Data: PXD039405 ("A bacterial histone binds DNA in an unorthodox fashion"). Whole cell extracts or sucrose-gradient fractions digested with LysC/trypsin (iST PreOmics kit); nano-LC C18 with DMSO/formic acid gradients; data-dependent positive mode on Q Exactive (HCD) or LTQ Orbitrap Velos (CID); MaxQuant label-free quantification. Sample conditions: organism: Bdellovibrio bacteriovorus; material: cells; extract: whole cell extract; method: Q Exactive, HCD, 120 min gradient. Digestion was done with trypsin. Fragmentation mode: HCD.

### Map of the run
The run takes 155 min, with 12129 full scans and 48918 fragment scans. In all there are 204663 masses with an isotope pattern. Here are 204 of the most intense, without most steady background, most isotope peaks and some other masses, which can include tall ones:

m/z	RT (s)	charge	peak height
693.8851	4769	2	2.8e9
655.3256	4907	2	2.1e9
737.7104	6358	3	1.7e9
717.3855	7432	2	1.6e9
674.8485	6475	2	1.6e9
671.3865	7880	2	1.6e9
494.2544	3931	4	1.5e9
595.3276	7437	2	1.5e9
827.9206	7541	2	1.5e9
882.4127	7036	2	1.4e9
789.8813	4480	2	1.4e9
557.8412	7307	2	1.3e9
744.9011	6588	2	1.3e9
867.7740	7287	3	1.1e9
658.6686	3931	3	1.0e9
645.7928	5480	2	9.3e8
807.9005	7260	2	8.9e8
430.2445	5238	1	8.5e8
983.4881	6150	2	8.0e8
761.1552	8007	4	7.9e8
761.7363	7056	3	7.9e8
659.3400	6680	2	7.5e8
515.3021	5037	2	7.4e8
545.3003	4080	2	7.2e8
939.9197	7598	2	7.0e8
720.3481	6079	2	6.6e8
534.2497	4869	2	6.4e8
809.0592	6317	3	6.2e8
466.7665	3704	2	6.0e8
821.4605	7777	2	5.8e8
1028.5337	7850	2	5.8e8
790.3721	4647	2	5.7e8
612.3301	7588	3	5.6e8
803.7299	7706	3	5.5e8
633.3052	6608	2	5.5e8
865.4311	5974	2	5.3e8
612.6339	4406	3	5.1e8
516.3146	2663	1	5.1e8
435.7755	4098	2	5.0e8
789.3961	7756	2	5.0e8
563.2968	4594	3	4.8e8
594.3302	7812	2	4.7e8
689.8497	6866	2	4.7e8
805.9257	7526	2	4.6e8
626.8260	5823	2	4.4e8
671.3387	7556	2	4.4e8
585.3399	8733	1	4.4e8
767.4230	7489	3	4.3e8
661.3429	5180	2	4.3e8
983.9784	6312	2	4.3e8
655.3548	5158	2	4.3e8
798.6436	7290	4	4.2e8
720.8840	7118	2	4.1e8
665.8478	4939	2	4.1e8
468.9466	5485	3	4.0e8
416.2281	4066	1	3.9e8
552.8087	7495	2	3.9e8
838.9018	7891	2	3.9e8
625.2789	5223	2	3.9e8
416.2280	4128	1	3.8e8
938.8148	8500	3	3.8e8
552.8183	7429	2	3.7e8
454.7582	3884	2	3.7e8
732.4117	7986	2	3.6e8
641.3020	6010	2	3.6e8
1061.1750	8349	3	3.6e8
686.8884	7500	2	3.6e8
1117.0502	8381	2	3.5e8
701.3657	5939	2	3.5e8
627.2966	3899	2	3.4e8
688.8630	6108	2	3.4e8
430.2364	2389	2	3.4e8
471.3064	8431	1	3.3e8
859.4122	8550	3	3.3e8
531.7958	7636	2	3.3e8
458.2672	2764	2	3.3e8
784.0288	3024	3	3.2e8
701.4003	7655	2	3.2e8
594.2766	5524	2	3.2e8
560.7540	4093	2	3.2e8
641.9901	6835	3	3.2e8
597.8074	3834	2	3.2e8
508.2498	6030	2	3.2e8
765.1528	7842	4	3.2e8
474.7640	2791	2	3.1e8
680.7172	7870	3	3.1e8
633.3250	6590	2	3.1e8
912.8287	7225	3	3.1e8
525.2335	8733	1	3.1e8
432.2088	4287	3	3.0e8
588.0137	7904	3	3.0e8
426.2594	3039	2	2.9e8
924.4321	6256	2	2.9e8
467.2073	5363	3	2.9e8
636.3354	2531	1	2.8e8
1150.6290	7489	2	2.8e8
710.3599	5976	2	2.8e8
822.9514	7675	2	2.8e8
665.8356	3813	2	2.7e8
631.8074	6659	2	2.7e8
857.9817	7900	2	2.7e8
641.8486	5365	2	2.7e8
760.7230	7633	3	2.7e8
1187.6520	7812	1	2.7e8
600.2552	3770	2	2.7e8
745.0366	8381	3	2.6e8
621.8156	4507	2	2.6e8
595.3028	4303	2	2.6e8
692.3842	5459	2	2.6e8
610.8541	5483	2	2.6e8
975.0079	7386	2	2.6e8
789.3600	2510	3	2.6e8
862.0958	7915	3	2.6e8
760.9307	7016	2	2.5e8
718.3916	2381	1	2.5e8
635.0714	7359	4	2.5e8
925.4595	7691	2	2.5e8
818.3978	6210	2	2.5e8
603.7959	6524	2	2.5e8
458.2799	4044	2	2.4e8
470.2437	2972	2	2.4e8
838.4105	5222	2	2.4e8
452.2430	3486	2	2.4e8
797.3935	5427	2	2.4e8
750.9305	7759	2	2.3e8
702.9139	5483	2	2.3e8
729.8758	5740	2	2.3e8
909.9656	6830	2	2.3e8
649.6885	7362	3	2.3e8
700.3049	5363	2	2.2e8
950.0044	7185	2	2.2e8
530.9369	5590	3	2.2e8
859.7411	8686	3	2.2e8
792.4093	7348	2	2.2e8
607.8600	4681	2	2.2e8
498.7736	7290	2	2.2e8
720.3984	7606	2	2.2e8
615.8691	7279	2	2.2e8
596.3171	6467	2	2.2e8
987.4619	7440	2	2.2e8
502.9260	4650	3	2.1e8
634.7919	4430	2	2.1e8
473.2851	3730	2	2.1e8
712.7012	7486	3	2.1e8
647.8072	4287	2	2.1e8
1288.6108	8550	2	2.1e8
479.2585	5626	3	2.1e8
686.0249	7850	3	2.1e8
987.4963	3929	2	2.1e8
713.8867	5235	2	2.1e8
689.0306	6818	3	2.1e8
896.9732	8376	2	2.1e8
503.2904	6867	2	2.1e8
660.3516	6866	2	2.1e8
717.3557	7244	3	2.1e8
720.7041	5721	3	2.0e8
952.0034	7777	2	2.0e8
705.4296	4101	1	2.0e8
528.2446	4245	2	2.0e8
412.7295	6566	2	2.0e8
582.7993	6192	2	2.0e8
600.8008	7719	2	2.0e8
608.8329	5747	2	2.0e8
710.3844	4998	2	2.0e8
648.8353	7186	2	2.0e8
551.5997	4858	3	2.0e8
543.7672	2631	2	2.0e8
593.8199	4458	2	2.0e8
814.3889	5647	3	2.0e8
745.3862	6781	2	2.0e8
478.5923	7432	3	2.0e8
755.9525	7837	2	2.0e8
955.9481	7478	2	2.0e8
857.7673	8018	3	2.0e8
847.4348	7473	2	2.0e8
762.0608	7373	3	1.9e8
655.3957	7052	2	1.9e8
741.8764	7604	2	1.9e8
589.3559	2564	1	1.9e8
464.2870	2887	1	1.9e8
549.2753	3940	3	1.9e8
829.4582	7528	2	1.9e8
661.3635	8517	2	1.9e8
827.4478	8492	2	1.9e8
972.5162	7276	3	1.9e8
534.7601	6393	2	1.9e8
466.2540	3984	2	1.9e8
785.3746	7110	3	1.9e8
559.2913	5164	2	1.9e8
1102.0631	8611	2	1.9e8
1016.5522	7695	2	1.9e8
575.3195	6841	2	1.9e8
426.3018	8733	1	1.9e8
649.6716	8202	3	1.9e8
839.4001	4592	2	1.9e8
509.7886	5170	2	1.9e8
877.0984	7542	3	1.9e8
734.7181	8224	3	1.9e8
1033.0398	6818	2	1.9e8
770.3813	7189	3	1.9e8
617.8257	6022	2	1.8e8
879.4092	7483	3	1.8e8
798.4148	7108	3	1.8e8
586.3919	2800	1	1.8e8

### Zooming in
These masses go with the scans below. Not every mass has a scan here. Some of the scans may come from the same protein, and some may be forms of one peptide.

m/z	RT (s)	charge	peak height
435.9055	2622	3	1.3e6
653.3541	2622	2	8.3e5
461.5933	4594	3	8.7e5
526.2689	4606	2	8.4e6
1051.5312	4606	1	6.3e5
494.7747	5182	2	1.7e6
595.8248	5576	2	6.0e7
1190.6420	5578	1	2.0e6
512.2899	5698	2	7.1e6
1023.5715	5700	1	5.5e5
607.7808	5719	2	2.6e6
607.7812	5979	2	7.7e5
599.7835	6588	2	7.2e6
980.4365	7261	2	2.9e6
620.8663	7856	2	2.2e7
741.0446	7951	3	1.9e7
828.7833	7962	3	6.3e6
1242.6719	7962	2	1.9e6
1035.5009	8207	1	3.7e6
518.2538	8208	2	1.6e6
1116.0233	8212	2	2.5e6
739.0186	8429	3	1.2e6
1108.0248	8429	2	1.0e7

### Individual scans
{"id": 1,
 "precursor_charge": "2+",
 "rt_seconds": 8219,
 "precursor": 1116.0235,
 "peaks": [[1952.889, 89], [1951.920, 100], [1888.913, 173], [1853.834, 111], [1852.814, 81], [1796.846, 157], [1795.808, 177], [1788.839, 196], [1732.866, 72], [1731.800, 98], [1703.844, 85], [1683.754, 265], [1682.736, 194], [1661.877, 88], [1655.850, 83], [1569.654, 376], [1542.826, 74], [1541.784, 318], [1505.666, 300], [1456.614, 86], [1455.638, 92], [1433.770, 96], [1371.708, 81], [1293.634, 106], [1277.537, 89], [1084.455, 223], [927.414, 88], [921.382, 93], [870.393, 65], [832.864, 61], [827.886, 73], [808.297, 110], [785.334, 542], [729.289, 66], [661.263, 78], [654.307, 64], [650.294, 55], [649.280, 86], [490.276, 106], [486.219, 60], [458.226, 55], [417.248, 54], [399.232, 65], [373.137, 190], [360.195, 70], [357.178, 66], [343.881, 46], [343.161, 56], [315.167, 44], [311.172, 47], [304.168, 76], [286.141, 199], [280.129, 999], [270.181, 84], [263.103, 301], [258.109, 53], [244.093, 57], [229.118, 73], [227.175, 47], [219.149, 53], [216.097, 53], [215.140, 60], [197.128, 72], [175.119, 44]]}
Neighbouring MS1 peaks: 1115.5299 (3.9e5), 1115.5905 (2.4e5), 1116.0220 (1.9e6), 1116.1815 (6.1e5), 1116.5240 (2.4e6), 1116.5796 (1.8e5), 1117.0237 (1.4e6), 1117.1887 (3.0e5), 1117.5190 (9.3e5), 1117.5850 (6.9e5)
Marked peaks: 227.18 is int(IL); 229.12 is b2; 244.09 is int(DGA); 258.11 is int(GAE); 263.10 is y2-NH3; 270.18 is int(LGV); 280.13 is y2; 286.14 is b3; 357.18 is b4; 373.14 is int(DGAE); 417.25 is int(LGVF); 458.23 is a5; 486.22 is b5; 649.28 is b6; 785.33 is b13^2+; 832.86 is b14-H2O^2+; 1569.65 is b13; 1682.74 is b14; 1788.84 is b16-CH4SO; 1795.81 is b15; 1852.81 is b16; 1951.92 is b17
Proposed peptide: LDGAEYLM[Oxidation]MREEDILGVFN (tentative) / LDGAEYLMM[Oxidation]REEDILGVFN (speculative)
These differ only in where the modification sits.

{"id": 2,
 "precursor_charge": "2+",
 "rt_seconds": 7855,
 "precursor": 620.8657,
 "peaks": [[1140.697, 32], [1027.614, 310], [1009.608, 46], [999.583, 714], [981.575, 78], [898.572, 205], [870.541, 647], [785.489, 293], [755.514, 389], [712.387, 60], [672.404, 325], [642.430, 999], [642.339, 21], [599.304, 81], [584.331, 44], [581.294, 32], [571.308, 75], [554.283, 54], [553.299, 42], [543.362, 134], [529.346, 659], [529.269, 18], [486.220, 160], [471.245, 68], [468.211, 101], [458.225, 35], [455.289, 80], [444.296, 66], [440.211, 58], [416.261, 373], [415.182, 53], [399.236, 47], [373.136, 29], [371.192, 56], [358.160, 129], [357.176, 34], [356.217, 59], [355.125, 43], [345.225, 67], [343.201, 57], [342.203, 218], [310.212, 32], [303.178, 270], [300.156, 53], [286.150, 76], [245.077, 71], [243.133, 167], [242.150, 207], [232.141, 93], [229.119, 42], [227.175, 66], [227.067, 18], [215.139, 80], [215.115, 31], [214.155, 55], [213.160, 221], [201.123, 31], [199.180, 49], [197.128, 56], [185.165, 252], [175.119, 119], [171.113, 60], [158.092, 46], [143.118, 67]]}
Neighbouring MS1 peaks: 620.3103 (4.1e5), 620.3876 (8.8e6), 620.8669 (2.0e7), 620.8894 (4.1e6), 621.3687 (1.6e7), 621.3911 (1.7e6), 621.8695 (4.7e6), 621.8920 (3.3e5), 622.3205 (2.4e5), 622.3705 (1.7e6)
Marked peaks: 143.12 is int(GI-CO); 158.09 is y1-NH3; 171.11 is int(GI); 175.12 is y1; 199.18 is int(II-CO); 201.12 is int(DI-CO); 214.16 is a3; 215.12 is y2-NH3; 215.14 is int(IE-CO); 227.07 is int(ED-H2O); 227.18 is int(II); 229.12 is int(DI); 232.14 is y2; 242.15 is b3; 243.13 is int(IE); 245.08 is int(ED); 286.15 is y3-NH3; 300.16 is int(GIE); 303.18 is y3; 358.16 is int(IED); 371.19 is b4; 399.24 is y4-NH3; 415.18 is int(GIED); 416.26 is y4; 458.23 is a5; 468.21 is b5-H2O; 471.25 is int(IEDI); 486.22 is b5; 529.35 is y5; 571.31 is a6; 581.29 is b6-H2O; 599.30 is b6; 642.43 is y6; 712.39 is b7; 755.51 is y7; 870.54 is y8; 981.58 is y9-H2O; 999.58 is y9
Proposed peptide: AGIEDIILIAGR (firm)
Probably mixed in: VLELIEVVGLR [z=2] - 213.16 is b2; 342.20 is b3; 345.23 is y3; 444.30 is y4; 455.29 is b4; 543.36 is y5; 672.40 is y6; 785.49 is y7; 898.57 is y8; 1027.61 is y9; 1140.70 is y10

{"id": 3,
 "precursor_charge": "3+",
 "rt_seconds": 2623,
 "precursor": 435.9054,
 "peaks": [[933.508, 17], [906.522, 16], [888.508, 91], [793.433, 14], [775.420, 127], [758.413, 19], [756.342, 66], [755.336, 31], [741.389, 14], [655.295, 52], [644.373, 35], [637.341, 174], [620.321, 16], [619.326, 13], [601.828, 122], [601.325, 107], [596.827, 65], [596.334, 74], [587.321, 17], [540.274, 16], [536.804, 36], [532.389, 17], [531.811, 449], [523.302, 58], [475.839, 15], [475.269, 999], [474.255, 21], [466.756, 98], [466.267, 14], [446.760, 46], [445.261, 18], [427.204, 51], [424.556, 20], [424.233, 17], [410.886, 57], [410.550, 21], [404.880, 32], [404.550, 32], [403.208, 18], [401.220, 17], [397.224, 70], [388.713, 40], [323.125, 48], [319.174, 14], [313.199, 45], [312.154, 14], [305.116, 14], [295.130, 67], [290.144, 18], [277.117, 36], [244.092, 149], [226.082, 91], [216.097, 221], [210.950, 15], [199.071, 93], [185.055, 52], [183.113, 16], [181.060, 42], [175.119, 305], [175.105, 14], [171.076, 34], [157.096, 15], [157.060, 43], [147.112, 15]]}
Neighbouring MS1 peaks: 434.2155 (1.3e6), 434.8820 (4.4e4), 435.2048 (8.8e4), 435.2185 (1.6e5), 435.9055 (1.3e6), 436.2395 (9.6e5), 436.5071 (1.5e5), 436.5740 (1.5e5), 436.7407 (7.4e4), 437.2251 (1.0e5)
Marked peaks: 157.10 is int(GV); 175.12 is y1; 216.10 is a2; 226.08 is b2-H2O; 244.09 is b2; 290.14 is y2; 313.20 is int(GVR); 319.17 is y5^2+; 388.71 is y6-NH3^2+; 397.22 is y6^2+; 427.20 is y3; 446.76 is y7^2+; 466.27 is y8-H2O^2+; 466.76 is y8-NH3^2+; 475.27 is y8^2+; 523.30 is y9-NH3^2+; 531.81 is y9^2+; 587.32 is y10-H2O^2+; 596.33 is y10^2+; 619.33 is y5-H2O; 637.34 is y5
Proposed peptide: NEIGVRPLHDR (firm)

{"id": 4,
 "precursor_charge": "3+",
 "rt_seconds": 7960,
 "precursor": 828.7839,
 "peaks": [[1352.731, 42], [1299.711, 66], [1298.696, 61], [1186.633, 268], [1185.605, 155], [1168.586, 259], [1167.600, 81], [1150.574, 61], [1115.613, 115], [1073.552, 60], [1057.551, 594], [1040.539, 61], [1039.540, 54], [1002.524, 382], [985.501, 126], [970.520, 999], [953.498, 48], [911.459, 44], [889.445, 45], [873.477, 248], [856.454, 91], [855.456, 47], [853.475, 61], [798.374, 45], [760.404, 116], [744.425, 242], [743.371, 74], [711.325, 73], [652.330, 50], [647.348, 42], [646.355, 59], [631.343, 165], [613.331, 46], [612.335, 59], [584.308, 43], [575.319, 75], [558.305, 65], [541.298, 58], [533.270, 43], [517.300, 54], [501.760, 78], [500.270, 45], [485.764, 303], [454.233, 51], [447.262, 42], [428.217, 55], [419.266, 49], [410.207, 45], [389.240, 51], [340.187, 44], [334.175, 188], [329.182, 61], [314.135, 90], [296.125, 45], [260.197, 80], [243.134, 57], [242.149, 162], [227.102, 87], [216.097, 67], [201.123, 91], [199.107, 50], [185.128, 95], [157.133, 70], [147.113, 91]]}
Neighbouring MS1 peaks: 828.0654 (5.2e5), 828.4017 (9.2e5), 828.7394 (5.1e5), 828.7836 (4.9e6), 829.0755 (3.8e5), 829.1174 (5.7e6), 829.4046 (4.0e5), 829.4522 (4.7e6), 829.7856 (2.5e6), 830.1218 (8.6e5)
Marked peaks: 147.11 is y1; 157.13 is int(LA-CO); 185.13 is int(LA); 199.11 is int(PE-CO); 216.10 is int(QS); 227.10 is int(PE); 242.15 is int(LQ); 243.13 is int(IE); 260.20 is y2; 296.13 is int(SPE-H2O); 314.14 is int(SPE); 329.18 is int(LQS); 334.18 is b3; 340.19 is int(PEL); 389.24 is y3; 419.27 is a4; 428.22 is int(ANIE); 447.26 is b4; 454.23 is int(PELN); 485.76 is y8^2+; 500.27 is y4-NH3; 517.30 is y4; 575.32 is b5; 584.31 is y10-H2O^2+; 613.33 is y5-H2O; 631.34 is y5; 646.36 is b6; 743.37 is b7-NH3; 744.43 is y6; 760.40 is b7; 856.45 is b8-NH3; 873.48 is b8; 953.50 is y8-NH3; 970.52 is y8; 985.50 is b9-NH3; 1002.52 is b9; 1039.54 is y9-H2O; 1040.54 is y9-H2O iso1; 1057.55 is y9; 1115.61 is b10; 1167.60 is y10-H2O; 1168.59 is y10-NH3; 1185.61 is y10; 1186.63 is b11; 1298.70 is y11
Proposed peptide: LGYLQANIELALQSPELNQELK (firm)

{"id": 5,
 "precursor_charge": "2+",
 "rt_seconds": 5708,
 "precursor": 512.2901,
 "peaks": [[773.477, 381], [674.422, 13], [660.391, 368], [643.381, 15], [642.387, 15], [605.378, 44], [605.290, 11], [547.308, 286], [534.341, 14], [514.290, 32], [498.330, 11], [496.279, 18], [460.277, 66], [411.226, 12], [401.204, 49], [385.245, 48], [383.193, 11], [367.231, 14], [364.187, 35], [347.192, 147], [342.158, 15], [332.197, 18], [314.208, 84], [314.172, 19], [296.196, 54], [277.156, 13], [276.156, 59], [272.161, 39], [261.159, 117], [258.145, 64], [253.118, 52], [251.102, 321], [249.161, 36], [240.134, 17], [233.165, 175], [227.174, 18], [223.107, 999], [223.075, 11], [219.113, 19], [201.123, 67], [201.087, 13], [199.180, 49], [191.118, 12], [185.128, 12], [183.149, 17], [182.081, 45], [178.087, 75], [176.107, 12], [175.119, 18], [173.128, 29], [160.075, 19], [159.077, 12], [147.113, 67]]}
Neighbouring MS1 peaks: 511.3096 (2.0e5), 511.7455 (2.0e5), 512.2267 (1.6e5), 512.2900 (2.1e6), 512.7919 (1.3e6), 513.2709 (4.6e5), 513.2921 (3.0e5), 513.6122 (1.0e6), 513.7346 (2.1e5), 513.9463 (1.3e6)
Marked peaks: 147.11 is y1; 173.13 is int(LS-CO); 185.13 is int(LA); 199.18 is int(IL-CO); 201.09 is int(AE); 201.12 is int(LS); 223.11 is a2; 227.17 is int(IL); 249.16 is int(YI-CO); 251.10 is b2; 258.15 is y2-H2O; 272.16 is int(SLA); 276.16 is y2; 277.16 is int(YI); 296.20 is int(ILS-H2O); 314.17 is int(LAE); 314.21 is int(ILS); 347.19 is y3; 364.19 is b3; 385.25 is int(LSLA); 401.20 is int(SLAE); 460.28 is y4; 547.31 is y5; 642.39 is y6-H2O; 660.39 is y6; 773.48 is y7
Proposed peptide: SYILSLAEK (firm)

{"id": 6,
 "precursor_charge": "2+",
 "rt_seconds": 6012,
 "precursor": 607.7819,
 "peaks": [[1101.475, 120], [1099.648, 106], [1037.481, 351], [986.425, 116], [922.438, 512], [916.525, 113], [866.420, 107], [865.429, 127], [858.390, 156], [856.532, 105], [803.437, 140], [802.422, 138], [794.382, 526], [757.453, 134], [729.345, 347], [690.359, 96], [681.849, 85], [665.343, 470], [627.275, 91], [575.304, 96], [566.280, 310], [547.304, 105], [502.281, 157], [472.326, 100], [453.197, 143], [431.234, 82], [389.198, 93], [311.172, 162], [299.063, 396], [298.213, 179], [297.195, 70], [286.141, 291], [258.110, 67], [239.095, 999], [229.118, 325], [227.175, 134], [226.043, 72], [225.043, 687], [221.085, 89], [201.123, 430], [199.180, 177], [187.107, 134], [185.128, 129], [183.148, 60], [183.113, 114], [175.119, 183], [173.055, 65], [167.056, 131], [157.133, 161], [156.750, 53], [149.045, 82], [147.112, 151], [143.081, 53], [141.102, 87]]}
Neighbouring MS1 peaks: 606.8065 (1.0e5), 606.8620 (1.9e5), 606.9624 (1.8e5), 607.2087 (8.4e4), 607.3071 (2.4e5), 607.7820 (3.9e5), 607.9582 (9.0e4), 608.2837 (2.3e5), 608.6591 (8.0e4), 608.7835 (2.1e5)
Marked peaks: 175.12 is y1; 201.12 is a2; 229.12 is b2; 258.11 is int(GAE); 286.14 is b3; 389.20 is y3-CH4SO; 453.20 is y3; 502.28 is y4-CH4SO; 566.28 is y4; 665.34 is y5-CH4SO; 729.35 is y5; 858.39 is y6; 865.43 is y7-CH4SO; 1037.48 is y9-CH4SO; 1101.48 is y9
Proposed peptide: LDGAEYLMM[Oxidation]R (tentative) / LDGAEYLM[Oxidation]MR (tentative)
These differ only in where the modification sits.

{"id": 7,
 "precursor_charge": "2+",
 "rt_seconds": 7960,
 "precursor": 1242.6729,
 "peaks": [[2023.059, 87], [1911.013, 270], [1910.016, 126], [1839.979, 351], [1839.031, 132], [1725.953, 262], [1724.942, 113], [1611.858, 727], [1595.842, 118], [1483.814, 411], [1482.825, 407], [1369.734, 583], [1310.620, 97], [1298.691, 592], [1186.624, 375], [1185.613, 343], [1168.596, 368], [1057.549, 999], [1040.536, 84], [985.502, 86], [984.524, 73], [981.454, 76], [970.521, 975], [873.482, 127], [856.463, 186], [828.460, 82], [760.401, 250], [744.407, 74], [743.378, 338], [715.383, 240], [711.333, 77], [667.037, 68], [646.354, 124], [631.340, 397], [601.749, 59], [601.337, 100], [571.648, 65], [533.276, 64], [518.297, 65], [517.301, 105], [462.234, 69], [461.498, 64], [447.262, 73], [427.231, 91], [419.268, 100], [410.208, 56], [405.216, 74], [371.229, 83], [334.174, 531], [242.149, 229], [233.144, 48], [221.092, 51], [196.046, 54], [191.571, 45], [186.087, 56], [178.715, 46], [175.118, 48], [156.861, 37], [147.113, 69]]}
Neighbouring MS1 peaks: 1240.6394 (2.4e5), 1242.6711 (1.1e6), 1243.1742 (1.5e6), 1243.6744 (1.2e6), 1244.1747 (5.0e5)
Same neutral mass as scan 4, in a different charge state and at about the same time. Recurring here: that scan's b8, y1, y4, y5, y8, y9, y10 and y11.
Marked peaks: 147.11 is y1; 186.09 is int(AN); 221.09 is int(GY); 242.15 is int(LQ); 334.17 is b3; 371.23 is y3-H2O; 405.22 is int(YLQ); 419.27 is a4; 427.23 is int(LQAN); 447.26 is b4; 462.23 is int(GYLQ); 517.30 is y4; 631.34 is y5; 646.35 is b6; 711.33 is int(PELNQE); 743.38 is b7-NH3; 760.40 is b7; 856.46 is b8-NH3; 873.48 is b8; 970.52 is y8; 984.52 is b9-H2O; 985.50 is b9-NH3; 1040.54 is y9-NH3; 1057.55 is y9; 1168.60 is y10-NH3; 1185.61 is y10; 1186.62 is y10 iso1; 1298.69 is y11; 1369.73 is y12; 1482.83 is y13; 1611.86 is b15; 1724.94 is y15; 1910.02 is y17; 1911.01 is y17 iso1
Proposed peptide: LGYLQANIELALQSPELNQELK (firm)

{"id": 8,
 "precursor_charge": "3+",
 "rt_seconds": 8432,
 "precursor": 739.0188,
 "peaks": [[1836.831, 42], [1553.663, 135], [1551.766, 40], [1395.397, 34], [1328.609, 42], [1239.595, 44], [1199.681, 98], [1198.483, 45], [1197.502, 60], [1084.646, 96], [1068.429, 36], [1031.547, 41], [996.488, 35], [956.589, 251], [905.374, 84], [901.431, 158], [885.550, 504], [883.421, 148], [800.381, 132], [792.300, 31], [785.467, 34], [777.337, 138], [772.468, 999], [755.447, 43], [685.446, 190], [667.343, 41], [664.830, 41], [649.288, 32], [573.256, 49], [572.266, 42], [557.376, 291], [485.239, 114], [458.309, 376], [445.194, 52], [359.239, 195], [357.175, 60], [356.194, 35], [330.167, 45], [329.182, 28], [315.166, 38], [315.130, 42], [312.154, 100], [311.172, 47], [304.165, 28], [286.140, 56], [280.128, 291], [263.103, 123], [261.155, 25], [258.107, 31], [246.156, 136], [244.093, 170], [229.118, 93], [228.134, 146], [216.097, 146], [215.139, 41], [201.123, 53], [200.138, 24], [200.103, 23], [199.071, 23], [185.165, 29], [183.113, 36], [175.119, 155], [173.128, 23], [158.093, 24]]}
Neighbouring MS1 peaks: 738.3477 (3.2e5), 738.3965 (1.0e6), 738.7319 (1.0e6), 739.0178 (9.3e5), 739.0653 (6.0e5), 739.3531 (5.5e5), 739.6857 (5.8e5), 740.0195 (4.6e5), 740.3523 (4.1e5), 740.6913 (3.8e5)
Marked peaks: 201.12 is a2; 229.12 is b2; 263.10 is y2-NH3; 280.13 is y2; 286.14 is b3; 329.18 is a4; 357.18 is b4; 649.29 is b6; 777.34 is b13^2+; 1553.66 is b13; 1836.83 is b16
Proposed peptide: LDGAEYLMMREEDILGVFN (good)
Probably mixed in: AGVQESLDTLDQAISQVVLAR [z=3] - 175.12 is y1; 228.13 is b3; 246.16 is y2; 356.19 is b4; 359.24 is y3; 458.31 is y4; 557.38 is y5; 572.27 is b6; 772.47 is y7; 800.38 is b8; 885.55 is y8; 901.43 is b9; 956.59 is y9; 1084.65 is y10

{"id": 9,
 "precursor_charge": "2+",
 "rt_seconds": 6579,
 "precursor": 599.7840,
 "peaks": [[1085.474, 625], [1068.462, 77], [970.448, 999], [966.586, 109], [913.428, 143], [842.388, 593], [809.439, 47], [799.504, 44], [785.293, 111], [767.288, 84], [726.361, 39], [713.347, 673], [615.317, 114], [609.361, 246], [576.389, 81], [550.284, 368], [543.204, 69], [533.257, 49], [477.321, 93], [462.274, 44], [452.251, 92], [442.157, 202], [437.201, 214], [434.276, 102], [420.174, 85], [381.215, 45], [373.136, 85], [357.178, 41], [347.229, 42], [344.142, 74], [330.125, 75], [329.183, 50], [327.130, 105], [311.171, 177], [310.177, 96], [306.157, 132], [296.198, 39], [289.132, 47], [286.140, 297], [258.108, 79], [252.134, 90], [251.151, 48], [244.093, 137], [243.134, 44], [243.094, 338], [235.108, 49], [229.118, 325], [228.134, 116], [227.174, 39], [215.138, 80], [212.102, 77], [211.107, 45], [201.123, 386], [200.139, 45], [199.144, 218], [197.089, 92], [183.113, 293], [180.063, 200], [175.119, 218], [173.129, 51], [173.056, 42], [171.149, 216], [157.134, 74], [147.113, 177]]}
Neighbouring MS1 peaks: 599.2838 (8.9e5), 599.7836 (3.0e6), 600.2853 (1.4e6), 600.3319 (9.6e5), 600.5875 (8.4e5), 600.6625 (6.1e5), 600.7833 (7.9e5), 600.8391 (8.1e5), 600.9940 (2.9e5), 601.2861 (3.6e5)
Compared with scan 8, the neutral mass is about 1016.48 Da lighter. Recurring here: scan 8's b2, b3 and b4.
Marked peaks: 173.06 is int(DG); 175.12 is y1; 201.12 is a2; 211.11 is b2-H2O; 229.12 is b2; 244.09 is int(DGA); 258.11 is int(GAE); 286.14 is b3; 289.13 is y2-NH3; 306.16 is y2; 329.18 is a4; 357.18 is b4; 373.14 is int(DGAE); 420.17 is y3-NH3; 437.20 is y3; 533.26 is y4-NH3; 550.28 is y4; 713.35 is y5; 842.39 is y6; 913.43 is y7; 970.45 is y8; 1085.47 is y9
Proposed peptide: LDGAEYLMMR (firm)
Probably mixed in: LILHVGPVHPPGPIQEVYAAYK [z=4] - 147.11 is y1; 227.17 is b2; 310.18 is y2; 381.22 is y3; 452.25 is y4; 477.32 is b4; 576.39 is b5; 615.32 is y5; 966.59 is b9

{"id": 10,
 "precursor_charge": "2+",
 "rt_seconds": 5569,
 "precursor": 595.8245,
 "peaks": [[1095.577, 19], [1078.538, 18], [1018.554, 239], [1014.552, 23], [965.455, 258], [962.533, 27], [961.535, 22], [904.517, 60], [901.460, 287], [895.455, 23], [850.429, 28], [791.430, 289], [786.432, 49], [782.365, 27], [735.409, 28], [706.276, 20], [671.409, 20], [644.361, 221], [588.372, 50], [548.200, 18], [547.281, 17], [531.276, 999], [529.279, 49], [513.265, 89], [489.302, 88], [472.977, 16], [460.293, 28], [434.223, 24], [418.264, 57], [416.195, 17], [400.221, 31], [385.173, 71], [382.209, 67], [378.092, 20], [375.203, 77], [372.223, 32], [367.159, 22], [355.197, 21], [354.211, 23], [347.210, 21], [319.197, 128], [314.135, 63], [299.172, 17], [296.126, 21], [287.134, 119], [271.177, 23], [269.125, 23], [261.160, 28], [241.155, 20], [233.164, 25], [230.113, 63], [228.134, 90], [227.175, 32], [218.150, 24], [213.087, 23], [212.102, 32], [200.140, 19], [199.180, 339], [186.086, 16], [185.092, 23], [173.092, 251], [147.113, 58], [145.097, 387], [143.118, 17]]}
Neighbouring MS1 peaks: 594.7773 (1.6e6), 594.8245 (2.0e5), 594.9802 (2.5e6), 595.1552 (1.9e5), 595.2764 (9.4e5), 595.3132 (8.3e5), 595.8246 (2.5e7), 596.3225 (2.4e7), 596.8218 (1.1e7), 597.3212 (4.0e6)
Marked peaks: 145.10 is a2; 147.11 is y1; 173.09 is b2; 185.09 is int(PD-CO); 186.09 is int(AGG); 200.14 is y2-H2O; 212.10 is b3-H2O; 213.09 is int(PD); 218.15 is y2; 228.13 is int(GGL); 230.11 is b3; 233.16 is int(LF-CO); 261.16 is int(LF); 269.13 is b4-H2O; 287.13 is b4; 296.13 is int(PDT-H2O); 299.17 is int(AGGL); 314.14 is int(PDT); 319.20 is y3; 372.22 is a5; 375.20 is int(GGLF); 382.21 is b5-H2O; 385.17 is int(PDTA); 400.22 is b5; 434.22 is y4; 513.27 is y5-H2O; 529.28 is b6-H2O; 531.28 is y5; 644.36 is y6; 791.43 is y7; 904.52 is y8; 961.54 is y9; 962.53 is y9 iso1; 1018.55 is y10
Proposed peptide: TAGGLFIPDTAK (firm)

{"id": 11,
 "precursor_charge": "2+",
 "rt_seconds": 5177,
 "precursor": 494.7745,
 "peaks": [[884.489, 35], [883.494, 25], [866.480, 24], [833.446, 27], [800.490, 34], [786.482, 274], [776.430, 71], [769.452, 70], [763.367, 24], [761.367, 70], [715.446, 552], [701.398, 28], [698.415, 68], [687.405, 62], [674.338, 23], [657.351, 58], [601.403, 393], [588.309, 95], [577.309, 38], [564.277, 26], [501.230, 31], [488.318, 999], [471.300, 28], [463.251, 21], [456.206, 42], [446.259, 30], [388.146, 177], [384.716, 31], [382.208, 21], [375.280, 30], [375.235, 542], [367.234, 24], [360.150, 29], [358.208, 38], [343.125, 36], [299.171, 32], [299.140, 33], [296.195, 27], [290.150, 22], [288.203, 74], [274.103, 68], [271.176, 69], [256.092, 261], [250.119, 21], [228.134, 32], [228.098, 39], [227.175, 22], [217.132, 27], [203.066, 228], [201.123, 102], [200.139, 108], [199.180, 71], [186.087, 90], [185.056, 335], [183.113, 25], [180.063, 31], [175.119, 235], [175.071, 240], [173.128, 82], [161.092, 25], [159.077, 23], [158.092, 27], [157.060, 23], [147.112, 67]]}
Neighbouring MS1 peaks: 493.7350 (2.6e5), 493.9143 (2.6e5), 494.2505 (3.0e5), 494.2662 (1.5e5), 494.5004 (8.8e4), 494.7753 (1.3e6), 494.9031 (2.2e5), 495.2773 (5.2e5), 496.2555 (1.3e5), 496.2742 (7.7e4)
Marked peaks: 158.09 is y1-NH3; 159.08 is int(SA); 173.13 is int(IS-CO); 175.07 is a2; 175.12 is y1; 183.11 is int(IS-H2O); 185.06 is b2-H2O; 186.09 is int(AN); 199.18 is int(II-CO); 200.14 is int(NI-CO); 201.12 is int(IS); 203.07 is b2; 227.18 is int(II); 228.13 is int(NI); 256.09 is b3-H2O; 271.18 is y2-NH3; 274.10 is b3; 288.20 is y2; 299.17 is int(ANI); 358.21 is y3-NH3; 360.15 is a4; 375.24 is y3; 388.15 is b4; 488.32 is y4; 501.23 is b5; 601.40 is y5; 698.42 is y6-NH3; 715.45 is y6; 769.45 is y7-NH3; 786.48 is y7
Proposed peptide: DSANIISIR (firm)

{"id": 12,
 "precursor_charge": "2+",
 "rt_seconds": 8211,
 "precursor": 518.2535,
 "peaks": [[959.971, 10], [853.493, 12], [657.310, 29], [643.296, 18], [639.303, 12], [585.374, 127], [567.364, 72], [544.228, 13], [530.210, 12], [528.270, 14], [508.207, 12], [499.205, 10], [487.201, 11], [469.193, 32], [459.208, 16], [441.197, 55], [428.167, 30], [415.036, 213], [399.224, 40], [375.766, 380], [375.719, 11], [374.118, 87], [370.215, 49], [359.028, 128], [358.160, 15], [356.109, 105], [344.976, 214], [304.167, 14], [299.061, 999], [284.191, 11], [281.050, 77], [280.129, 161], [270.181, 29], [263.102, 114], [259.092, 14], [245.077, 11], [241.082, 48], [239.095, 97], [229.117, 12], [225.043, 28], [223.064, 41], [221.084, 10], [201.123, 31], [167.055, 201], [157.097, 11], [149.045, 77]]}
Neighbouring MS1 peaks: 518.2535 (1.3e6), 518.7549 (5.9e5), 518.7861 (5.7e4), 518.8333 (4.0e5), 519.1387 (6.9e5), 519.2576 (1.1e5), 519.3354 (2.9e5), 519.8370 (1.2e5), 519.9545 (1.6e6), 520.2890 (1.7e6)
Marked peaks: 241.08 is b2-H2O; 259.09 is b2; 263.10 is y2-NH3; 280.13 is y2; 356.11 is b3-H2O; 374.12 is b3; 459.21 is a4; 469.19 is b4-H2O; 487.20 is b4; 639.30 is b6-H2O; 657.31 is b6
Proposed peptide: EEDILGVFN (firm)

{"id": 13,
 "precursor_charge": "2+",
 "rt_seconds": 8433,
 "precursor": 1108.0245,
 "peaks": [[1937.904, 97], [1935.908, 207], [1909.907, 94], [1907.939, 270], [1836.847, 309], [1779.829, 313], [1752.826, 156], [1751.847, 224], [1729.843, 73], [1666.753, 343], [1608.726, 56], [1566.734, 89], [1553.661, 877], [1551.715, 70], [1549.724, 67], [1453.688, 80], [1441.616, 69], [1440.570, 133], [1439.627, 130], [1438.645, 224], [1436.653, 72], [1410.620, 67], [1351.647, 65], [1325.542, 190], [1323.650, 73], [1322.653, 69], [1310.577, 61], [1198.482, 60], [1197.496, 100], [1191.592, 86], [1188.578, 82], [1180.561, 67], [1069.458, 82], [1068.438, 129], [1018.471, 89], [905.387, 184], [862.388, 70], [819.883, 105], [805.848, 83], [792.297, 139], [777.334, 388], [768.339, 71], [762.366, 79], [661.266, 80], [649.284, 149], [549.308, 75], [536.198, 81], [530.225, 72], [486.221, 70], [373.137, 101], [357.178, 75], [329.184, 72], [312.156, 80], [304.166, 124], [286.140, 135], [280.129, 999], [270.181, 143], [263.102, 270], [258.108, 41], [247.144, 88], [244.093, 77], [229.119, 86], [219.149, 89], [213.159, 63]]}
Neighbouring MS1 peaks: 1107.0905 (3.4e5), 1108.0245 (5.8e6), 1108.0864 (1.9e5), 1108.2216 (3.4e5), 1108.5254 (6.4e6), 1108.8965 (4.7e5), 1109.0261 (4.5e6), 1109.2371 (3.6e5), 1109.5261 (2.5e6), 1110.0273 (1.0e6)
Same neutral mass as scan 8, in a different charge state and at about the same time. Recurring here: that scan's b2, b3, b4, b6, b13, b13^2+, b16 and y2.
Marked peaks: 219.15 is int(VF-CO); 229.12 is b2; 244.09 is int(DGA); 247.14 is int(VF); 258.11 is int(GAE); 263.10 is y2-NH3; 270.18 is int(LGV); 280.13 is y2; 286.14 is b3; 304.17 is int(GVF); 329.18 is a4; 357.18 is b4; 373.14 is int(DGAE); 486.22 is b5; 530.23 is int(REED); 549.31 is y5; 649.28 is b6; 762.37 is b7; 768.34 is b13-H2O^2+; 777.33 is b13^2+; 1018.47 is y9-NH3; 1180.56 is b10; 1191.59 is y10; 1322.65 is y11; 1323.65 is y11 iso1; 1436.65 is y12-NH3; 1438.65 is b12; 1453.69 is y12; 1549.72 is y13-NH3; 1553.66 is b13; 1666.75 is b14; 1729.84 is y14; 1751.85 is a15; 1779.83 is b15; 1836.85 is b16; 1907.94 is a17; 1935.91 is b17
Proposed peptide: LDGAEYLMMREEDILGVFN (firm)

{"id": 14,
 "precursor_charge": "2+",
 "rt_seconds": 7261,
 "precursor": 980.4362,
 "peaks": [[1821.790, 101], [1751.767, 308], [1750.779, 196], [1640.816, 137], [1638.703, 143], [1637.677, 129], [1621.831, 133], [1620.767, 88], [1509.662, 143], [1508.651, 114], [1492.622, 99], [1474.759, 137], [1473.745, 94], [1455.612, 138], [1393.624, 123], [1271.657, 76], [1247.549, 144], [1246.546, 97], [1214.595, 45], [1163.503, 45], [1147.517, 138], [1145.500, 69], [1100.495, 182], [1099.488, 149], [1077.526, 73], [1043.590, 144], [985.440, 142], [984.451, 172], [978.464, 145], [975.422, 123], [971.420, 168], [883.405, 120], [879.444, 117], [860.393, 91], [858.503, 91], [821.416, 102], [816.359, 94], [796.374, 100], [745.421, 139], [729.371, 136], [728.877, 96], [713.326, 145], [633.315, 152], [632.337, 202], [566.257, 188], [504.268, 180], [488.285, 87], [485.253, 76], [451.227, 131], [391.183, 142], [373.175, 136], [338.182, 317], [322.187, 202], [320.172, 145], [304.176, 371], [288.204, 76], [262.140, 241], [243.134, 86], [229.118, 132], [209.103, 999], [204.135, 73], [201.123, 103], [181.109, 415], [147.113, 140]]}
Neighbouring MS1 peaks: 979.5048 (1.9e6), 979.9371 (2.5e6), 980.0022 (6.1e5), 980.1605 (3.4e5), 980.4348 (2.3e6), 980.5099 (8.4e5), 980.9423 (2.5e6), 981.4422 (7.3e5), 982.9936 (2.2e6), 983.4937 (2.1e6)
Marked peaks: 147.11 is y1; 181.11 is a2; 209.10 is b2; 243.13 is int(IE); 262.14 is y2; 304.18 is b3-H2O; 322.19 is b3; 373.18 is y3-H2O; 391.18 is y3; 451.23 is b4; 504.27 is y4; 566.26 is b5; 633.32 is y5; 713.33 is b6; 796.37 is y6; 860.39 is b7; 883.41 is y7; 971.42 is parent-NH3^2+; 975.42 is b8; 984.45 is y8; 1099.49 is y9; 1100.50 is y9 iso1; 1145.50 is b10-H2O; 1163.50 is b10; 1246.55 is y10; 1247.55 is y10 iso1; 1393.62 is y11; 1455.61 is b12; 1508.65 is y12; 1509.66 is y12 iso1; 1637.68 is y13; 1750.78 is y14; 1821.79 is y15
Proposed peptide: HAIEDFFDTSYELEDK with an M+1 precursor (firm)

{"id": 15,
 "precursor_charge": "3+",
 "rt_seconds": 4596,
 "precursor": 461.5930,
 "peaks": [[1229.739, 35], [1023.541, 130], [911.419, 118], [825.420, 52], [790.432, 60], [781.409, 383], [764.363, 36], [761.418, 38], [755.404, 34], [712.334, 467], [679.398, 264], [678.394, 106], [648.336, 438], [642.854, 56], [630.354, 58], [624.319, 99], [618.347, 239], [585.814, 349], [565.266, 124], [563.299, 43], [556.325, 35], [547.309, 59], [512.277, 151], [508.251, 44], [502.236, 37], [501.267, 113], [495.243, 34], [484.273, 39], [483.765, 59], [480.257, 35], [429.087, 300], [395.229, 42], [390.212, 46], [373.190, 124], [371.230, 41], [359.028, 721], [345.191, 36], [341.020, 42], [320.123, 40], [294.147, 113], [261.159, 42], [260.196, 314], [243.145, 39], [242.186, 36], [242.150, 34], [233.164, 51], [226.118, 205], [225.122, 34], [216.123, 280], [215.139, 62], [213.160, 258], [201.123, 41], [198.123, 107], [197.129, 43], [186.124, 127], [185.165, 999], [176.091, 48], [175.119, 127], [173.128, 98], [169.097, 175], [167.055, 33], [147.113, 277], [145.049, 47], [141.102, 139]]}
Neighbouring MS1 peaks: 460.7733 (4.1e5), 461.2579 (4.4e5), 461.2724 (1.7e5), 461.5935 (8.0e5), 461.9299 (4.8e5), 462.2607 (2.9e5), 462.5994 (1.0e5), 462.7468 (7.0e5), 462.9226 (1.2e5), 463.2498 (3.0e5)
Marked peaks: 147.11 is y1; 185.17 is a2; 213.16 is b2; 242.19 is y2-H2O; 260.20 is y2; 371.23 is y3-H2O; 390.21 is int(FGK[Carbamidomethyl]); 483.77 is y8^2+; 512.28 is y9^2+; 547.31 is y5; 585.81 is y10^2+; 618.35 is y6; 781.41 is y7; 1023.54 is y9
Proposed peptide: VLFGK[Carbamidomethyl]YAGTELK (good)

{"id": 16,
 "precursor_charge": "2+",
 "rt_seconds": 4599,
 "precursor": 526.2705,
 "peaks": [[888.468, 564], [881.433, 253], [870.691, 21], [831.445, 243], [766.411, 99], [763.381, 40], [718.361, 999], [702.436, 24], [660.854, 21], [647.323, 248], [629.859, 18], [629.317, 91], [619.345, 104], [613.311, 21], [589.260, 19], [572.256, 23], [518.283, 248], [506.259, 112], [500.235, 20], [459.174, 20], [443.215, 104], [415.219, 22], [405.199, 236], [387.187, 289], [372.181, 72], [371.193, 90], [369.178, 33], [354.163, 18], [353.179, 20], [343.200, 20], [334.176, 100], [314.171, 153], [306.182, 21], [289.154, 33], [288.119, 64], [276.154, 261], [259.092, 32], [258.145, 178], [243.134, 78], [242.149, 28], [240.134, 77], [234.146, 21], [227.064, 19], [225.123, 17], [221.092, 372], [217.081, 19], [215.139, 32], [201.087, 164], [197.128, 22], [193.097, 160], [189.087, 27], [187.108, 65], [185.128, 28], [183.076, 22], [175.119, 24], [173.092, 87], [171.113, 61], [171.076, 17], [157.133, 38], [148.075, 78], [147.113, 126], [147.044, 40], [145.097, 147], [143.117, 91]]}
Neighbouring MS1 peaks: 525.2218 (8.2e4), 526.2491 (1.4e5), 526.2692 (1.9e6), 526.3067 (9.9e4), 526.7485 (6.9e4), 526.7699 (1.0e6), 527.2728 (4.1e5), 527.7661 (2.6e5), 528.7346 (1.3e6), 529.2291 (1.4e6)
Marked peaks: 143.12 is int(GI-CO); 147.11 is y1; 157.13 is int(IA-CO); 171.11 is int(GI); 173.09 is int(AE-CO); 183.08 is int(AE-H2O); 185.13 is int(IA); 193.10 is a2; 201.09 is int(AE); 215.14 is int(EI-CO); 221.09 is b2; 225.12 is int(EI-H2O); 242.15 is int(GIA); 243.13 is int(EI); 258.15 is y2-H2O; 259.09 is int(EE); 276.15 is y2; 306.18 is a3; 314.17 is int(IAE); 334.18 is b3; 371.19 is int(GIAE); 387.19 is y3-H2O; 405.20 is y3; 443.22 is int(AEIE); 518.28 is y4; 647.32 is y5; 718.36 is y6; 831.45 is y7; 888.47 is y8
Proposed peptide: YGIAEIEEK (firm)

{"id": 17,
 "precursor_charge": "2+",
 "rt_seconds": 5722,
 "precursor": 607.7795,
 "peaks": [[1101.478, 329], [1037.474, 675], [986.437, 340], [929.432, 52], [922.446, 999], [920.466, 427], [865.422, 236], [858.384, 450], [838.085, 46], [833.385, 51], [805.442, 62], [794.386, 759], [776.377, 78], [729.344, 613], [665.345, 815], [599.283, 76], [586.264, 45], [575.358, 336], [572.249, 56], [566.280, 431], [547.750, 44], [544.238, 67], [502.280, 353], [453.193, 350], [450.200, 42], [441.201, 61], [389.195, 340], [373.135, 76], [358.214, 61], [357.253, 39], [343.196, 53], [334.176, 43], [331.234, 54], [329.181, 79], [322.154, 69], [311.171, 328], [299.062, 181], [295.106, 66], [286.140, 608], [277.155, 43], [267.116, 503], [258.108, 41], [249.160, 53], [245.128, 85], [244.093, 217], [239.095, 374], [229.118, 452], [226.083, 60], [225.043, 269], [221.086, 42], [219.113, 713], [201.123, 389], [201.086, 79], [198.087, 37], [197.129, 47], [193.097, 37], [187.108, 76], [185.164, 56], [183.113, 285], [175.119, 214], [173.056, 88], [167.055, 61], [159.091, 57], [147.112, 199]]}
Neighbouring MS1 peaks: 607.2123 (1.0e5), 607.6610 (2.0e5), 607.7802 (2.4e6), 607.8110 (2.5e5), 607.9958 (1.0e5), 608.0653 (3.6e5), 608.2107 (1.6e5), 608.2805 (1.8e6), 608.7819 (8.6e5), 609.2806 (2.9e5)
Compared with scan 9, this peptide measures about 15.99 Da heavier. The peaks in common include scan 9's b2, b3 and y1. Shifted by that mass: scan 9's y2 to 322.15, y3 to 453.19, y4 to 566.28, y5 to 729.34, y6 to 858.38.
Marked peaks: 175.12 is y1; 201.12 is a2; 229.12 is b2; 244.09 is int(DGA); 258.11 is int(GAE); 286.14 is b3; 322.15 is y2; 373.14 is int(DGAE); 389.20 is y3-CH4SO; 453.19 is y3; 502.28 is y4-CH4SO; 566.28 is y4; 665.35 is y5-CH4SO; 729.34 is y5; 794.39 is y6-CH4SO; 858.38 is y6; 865.42 is y7-CH4SO; 922.45 is y8-CH4SO; 929.43 is y7; 986.44 is y8; 1037.47 is y9-CH4SO; 1101.48 is y9
Proposed peptide: LDGAEYLMM[Oxidation]R (good) / LDGAEYLM[Oxidation]MR (speculative)
These differ only in where the modification sits.

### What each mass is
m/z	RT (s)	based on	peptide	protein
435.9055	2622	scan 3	NEIGVRPLHDR	groES
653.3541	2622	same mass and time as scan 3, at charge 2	NEIGVRPLHDR	groES
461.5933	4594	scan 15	VLFGK[Carbamidomethyl]YAGTELK	groES
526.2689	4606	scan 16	YGIAEIEEK	galF
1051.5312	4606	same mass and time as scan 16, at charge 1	YGIAEIEEK	galF
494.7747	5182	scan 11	DSANIISIR	galF
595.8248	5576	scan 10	TAGGLFIPDTAK	groES
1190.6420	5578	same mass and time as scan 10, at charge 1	TAGGLFIPDTAK	groES
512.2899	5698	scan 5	SYILSLAEK	galF
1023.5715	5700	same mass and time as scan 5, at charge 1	SYILSLAEK	galF
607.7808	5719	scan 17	LDGAEYLMM[Oxidation]R (site uncertain)	groES
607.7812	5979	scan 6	LDGAEYLMM[Oxidation]R (site uncertain)	groES
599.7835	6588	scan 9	LDGAEYLMMR	groES
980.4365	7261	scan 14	HAIEDFFDTSYELEDK with an M+1 precursor	galF
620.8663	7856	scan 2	AGIEDIILIAGR	galF
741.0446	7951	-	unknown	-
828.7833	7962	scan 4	LGYLQANIELALQSPELNQELK	galF
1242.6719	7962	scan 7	LGYLQANIELALQSPELNQELK	galF
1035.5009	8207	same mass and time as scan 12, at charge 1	EEDILGVFN	groES
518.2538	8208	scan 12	EEDILGVFN	groES
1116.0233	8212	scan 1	LDGAEYLM[Oxidation]MREEDILGVFN (site uncertain)	groES
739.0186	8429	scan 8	LDGAEYLMMREEDILGVFN	groES
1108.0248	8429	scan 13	LDGAEYLMMREEDILGVFN	groES

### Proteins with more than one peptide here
- Scans 1, 3, 6, 8, 9, 10, 12, 13, 15 and 17: 6 peptides of Co-chaperonin GroES (groES, Q6MRI2). These scans cover residues 4-14, 26-37 and 70-100 of its 100 residues.
- Scans 2, 4, 5, 7, 11, 14 and 16: 6 peptides of UTP--glucose-1-phosphate uridylyltransferase (galF, Q6MGZ2). These scans cover residues 48-59, 62-77, 95-103, 173-181 and 262-292 of its 294 residues.